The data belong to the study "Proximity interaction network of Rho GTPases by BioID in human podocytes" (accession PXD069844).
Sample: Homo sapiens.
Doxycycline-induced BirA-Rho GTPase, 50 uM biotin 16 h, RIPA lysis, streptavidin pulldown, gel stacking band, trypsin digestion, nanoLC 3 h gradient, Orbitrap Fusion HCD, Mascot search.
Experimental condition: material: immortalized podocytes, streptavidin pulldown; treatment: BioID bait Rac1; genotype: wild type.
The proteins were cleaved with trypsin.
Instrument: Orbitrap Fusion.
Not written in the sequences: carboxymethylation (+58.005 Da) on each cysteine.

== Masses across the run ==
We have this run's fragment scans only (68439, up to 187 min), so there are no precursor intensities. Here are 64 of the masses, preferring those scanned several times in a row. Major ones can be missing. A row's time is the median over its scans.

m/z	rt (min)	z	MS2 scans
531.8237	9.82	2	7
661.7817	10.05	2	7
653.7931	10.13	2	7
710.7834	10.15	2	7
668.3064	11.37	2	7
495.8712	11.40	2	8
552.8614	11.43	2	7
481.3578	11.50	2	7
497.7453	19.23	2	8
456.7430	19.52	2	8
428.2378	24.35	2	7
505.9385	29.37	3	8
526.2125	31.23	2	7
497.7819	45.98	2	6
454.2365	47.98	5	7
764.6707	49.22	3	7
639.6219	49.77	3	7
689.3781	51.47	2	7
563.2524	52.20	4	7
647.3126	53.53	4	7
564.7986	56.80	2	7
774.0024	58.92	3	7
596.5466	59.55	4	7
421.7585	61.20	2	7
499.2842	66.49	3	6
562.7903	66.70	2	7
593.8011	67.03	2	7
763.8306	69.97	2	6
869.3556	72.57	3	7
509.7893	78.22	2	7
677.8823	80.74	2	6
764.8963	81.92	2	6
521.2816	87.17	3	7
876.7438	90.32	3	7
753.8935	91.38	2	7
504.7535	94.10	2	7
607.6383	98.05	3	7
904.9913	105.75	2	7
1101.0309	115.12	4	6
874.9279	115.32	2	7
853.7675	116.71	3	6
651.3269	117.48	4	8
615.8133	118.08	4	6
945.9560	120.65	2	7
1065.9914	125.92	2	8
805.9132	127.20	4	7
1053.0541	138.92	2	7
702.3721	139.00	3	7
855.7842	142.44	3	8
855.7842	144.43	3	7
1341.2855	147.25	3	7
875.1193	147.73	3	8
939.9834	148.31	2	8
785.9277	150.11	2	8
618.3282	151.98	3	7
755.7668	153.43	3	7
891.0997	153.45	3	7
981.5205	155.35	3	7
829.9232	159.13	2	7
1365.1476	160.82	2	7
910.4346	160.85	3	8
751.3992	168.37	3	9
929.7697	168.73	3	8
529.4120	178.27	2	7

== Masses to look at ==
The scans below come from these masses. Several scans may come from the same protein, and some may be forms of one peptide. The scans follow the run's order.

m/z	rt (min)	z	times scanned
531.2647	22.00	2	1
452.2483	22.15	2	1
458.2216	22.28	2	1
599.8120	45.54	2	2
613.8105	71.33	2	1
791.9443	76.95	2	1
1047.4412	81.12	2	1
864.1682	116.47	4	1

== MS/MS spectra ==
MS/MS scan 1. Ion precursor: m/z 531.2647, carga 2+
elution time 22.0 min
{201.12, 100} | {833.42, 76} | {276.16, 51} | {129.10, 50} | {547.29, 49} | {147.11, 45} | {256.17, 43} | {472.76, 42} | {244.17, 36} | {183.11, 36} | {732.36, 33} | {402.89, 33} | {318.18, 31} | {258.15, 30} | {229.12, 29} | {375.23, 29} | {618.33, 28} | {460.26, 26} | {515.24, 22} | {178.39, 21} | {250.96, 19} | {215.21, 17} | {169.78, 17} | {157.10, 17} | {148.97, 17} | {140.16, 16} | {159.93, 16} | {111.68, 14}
First choice: EVTNASAAGNK (99%)
Peak identities:
* 129.10 = y1-H2O
* 147.11 = y1
* 201.12 = a2
* 229.12 = b2
* 318.18 = y3
* 460.26 = y5
* 515.24 = b5
* 547.29 = y6
* 618.33 = y7
* 732.36 = y8
* 833.42 = y9

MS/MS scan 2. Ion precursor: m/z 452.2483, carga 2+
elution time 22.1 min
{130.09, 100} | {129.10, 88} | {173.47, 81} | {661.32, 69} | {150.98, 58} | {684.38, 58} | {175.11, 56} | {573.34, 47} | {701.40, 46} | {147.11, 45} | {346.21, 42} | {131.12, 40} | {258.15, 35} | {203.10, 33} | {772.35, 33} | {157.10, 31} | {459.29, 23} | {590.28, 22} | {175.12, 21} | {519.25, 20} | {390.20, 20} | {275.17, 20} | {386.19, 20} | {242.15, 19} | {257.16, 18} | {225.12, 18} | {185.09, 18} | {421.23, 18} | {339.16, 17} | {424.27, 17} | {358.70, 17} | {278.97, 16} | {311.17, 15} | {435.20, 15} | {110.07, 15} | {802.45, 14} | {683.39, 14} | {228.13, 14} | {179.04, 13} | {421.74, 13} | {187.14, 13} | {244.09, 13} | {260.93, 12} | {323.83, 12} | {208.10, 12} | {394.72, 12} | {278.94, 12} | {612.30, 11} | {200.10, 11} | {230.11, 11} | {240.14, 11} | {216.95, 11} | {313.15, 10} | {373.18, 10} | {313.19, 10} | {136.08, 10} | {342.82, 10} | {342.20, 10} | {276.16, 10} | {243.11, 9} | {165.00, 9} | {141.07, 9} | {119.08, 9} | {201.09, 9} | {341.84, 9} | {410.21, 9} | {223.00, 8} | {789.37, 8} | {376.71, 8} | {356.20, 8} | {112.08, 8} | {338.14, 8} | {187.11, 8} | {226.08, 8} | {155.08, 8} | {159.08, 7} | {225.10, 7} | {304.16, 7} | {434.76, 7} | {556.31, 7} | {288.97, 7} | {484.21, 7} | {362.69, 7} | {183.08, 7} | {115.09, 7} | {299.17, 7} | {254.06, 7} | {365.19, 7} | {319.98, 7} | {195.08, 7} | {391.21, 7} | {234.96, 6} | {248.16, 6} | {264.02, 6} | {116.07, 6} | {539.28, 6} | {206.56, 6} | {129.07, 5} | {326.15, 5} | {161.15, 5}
First choice: TTQNLAQK (99%)
Peak identities:
* 129.10 = y1-H2O
* 130.09 = y1-NH3
* 147.11 = y1
* 175.11 = a2
* 185.09 = b2-H2O
* 203.10 = b2
* 257.16 = y2-H2O
* 258.15 = y2-NH3
* 275.17 = y2
* 299.17 = int NLA
* 313.15 = b3-H2O
* 346.21 = y3
* 356.20 = int QNL
* 459.29 = y4
* 556.31 = y5-NH3
* 573.34 = y5
* 612.30 = b6-NH3
* 684.38 = y6-NH3
* 701.40 = y6
* 802.45 = y7
Looks chimeric with: LQAAENEK/2 at m/z 451.73, with b2 242.15, y2 276.16, b3 313.19, y3 390.20, y4 519.25, y5 590.28, y6 661.32, y7 789.37

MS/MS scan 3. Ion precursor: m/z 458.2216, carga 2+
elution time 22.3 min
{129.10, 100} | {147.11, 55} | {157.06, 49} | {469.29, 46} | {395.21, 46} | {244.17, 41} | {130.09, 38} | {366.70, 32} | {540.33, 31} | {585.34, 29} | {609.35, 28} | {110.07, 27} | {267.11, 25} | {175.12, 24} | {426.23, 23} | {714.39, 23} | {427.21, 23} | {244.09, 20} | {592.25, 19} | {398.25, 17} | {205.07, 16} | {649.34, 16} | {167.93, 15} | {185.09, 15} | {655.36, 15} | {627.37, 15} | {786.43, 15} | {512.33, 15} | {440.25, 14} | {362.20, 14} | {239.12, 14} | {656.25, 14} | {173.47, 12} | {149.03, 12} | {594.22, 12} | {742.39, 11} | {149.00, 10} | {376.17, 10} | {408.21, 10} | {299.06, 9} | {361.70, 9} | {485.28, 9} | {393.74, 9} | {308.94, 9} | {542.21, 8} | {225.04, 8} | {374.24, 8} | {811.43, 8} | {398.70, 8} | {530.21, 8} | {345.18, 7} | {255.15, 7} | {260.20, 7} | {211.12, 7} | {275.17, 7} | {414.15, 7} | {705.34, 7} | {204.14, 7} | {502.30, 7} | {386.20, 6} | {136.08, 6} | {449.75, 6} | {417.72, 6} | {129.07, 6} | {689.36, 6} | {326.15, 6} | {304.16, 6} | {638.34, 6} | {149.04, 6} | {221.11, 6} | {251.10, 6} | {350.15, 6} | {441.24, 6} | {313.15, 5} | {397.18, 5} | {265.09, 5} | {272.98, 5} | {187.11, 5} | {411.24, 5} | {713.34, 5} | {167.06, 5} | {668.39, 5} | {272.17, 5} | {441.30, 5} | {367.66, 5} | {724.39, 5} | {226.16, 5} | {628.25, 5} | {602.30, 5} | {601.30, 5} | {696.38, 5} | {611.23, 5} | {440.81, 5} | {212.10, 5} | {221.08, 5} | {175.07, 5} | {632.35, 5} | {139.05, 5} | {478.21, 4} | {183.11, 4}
First choice: (fo)-THM(ox)QNIK (85%); or none of these (15%)
Peak identities:
* 110.07 = immonium H
* 129.10 = y1-H2O
* 130.09 = y1-NH3
* 147.11 = y1
* 239.12 = a2
* 260.20 = y2
* 267.11 = b2
* 350.15 = b3-CH4SO
* 374.24 = y3
* 376.17 = b6-H2O^2
* 414.15 = b3
* 426.23 = prec-CH4SO^2
* 478.21 = b4-CH4SO
* 485.28 = y4-NH3
* 502.30 = y4
* 542.21 = b4
* 585.34 = y5-CH4SO
* 592.25 = b5-CH4SO
* 649.34 = y5
* 656.25 = b5
* 705.34 = b6-CH4SO

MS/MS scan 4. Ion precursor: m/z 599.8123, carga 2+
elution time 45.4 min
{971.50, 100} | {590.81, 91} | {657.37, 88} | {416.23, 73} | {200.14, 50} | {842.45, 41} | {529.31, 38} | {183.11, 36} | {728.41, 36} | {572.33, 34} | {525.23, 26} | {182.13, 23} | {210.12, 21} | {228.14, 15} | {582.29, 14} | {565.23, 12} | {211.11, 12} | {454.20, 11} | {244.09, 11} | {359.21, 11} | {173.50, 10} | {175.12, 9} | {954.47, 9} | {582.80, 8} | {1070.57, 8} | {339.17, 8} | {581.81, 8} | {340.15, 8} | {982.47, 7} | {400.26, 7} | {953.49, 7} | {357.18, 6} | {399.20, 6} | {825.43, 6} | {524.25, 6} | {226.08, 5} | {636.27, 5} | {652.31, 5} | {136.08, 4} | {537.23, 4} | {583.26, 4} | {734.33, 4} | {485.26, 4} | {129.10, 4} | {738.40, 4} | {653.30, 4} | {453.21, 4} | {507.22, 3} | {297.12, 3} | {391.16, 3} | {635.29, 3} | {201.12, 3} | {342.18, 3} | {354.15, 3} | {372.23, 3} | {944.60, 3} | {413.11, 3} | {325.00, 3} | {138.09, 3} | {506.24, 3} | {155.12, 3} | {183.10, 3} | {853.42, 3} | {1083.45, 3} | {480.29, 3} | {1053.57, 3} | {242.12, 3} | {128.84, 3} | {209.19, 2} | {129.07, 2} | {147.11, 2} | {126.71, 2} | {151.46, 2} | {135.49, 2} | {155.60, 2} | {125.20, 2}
First choice: QVENAGAIGPSR (99%)
Peak identities:
* 129.07 = int AG
* 175.12 = y1
* 200.14 = a2
* 210.12 = b2-H2O
* 211.11 = b2-NH3
* 226.08 = int EN-H2O
* 228.14 = b2
* 242.12 = int GPS
* 244.09 = int EN
* 339.17 = b3-H2O
* 340.15 = b3-NH3
* 342.18 = y3-NH3
* 357.18 = b3
* 359.21 = y3
* 399.20 = y4-NH3
* 416.23 = y4
* 453.21 = b4-H2O
* 454.20 = b4-NH3
* 524.25 = b5-H2O
* 525.23 = b5-NH3
* 529.31 = y5
* 590.81 = prec-H2O^2
* 652.31 = b7-H2O
* 653.30 = b7-NH3
* 657.37 = y7
* 728.41 = y8
* 825.43 = y9-NH3
* 842.45 = y9
* 953.49 = y10-H2O
* 954.47 = y10-NH3
* 971.50 = y10
* 1070.57 = y11

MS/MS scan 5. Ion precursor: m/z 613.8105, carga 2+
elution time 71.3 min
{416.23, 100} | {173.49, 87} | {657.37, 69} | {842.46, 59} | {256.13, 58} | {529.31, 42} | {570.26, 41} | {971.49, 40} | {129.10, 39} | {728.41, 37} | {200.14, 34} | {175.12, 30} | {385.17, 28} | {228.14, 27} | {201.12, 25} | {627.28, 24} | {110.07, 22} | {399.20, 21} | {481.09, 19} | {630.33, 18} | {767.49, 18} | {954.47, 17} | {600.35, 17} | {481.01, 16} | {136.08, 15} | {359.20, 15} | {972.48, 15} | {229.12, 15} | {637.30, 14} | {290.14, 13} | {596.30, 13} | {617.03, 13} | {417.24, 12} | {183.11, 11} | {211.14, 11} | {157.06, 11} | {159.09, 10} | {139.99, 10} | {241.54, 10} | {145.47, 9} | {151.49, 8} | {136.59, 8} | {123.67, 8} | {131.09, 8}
Relative to scan 4, the neutral mass is about 28.00 Da heavier. Shared peaks include that scan's y1, y3, y4, y5, y7, y8, y9 and y10. Shifted by that mass: scan 4's b2 to 256.13, b3 to 385.17.
First choice: (fo)-QVENAGAIGPSR (90%)
Peak identities:
* 157.06 = b1
* 175.12 = y1
* 201.12 = int VE-CO
* 228.14 = a2
* 229.12 = int VE
* 256.13 = b2
* 359.20 = y3
* 385.17 = b3
* 399.20 = y4-NH3
* 416.23 = y4
* 529.31 = y5
* 570.26 = b5
* 600.35 = y6
* 627.28 = b6
* 657.37 = y7
* 728.41 = y8
* 842.46 = y9
* 954.47 = y10-NH3
* 971.49 = y10

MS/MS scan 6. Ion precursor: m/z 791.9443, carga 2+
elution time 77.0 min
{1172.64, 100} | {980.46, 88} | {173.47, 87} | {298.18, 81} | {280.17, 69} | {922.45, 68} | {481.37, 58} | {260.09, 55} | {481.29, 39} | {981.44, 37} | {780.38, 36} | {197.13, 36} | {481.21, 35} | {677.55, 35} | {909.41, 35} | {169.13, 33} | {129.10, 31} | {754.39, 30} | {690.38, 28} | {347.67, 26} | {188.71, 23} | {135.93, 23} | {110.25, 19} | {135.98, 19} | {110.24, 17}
First choice: unassigned

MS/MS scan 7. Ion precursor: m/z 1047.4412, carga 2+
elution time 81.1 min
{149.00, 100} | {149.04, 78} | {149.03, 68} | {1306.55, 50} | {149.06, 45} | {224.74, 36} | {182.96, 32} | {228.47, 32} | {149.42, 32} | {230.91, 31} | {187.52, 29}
First choice: SQEATEAAPSCVGDMADTPR (60%); or none of these (40%)
Peak identities:
* 1306.55 = y12

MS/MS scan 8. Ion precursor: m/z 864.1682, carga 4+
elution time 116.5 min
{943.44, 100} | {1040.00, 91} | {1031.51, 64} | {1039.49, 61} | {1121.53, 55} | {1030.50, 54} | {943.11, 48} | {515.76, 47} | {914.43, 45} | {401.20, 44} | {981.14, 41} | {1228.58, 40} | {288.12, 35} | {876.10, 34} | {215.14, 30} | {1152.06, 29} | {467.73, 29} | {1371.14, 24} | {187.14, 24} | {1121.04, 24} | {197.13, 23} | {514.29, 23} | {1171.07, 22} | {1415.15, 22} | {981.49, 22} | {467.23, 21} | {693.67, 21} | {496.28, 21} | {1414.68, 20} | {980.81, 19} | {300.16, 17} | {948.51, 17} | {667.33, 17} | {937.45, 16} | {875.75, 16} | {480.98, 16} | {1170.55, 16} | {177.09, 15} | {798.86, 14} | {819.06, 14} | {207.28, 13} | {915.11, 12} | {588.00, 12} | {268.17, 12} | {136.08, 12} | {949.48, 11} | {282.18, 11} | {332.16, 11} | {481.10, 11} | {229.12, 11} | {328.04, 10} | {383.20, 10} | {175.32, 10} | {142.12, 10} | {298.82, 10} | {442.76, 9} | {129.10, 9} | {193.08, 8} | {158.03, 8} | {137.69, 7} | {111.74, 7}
First choice: ITADLLSNGIDVYPQKEFDEDSEDRLVN(deam)EK (50%); or ITADLLSN(deam)GIDVYPQKEFDEDSEDRLVNEK (15%); or none of these (35%)
Peak identities, taking the likeliest candidate:
* 129.10 = y1-H2O
* 136.08 = immonium Y
* 187.14 = a2
* 197.13 = b2-H2O
* 215.14 = b2
* 268.17 = b3-H2O
* 288.12 = int TAD
* 300.16 = int ADL
* 383.20 = b4-H2O
* 401.20 = b4
* 496.28 = b5-H2O
* 514.29 = b5
* 693.67 = y17^3
* 798.86 = y13^2
* 876.10 = y22^3
* 943.11 = y24^3
* 943.44 = y24^3 iso1
* 980.81 = y25^3
* 981.14 = y25^3 iso1
* 1040.00 = y17^2
* 1121.53 = y18^2
* 1171.07 = y19^2
* 1228.58 = y20^2

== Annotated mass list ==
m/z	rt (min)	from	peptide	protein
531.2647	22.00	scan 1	EVTNASAAGNK	POLD3
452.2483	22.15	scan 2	TTQNLAQK	VAMP5
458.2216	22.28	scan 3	(fo)-THM(ox)QNIK	SEPTIN9
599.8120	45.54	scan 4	QVENAGAIGPSR	SEPTIN9
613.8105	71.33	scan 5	(fo)-QVENAGAIGPSR	SEPTIN9
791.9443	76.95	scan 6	unlabelled	-
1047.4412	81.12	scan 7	SQEATEAAPSCVGDMADTPR (uncertain)	SEPTIN9, if the peptide is right
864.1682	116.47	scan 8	ITADLLSNGIDVYPQKEFDEDSEDRLVN(deam)EK (only a guess)	SEPTIN9, if the peptide is right

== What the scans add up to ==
- Scans 3, 4 and 5: 2 peptides of Septin-9 (SEPTIN9, Q9UHD8). These scans cover residues 118-129 and 543-549 of its 586 residues. Scans 7 and 8 may belong here too.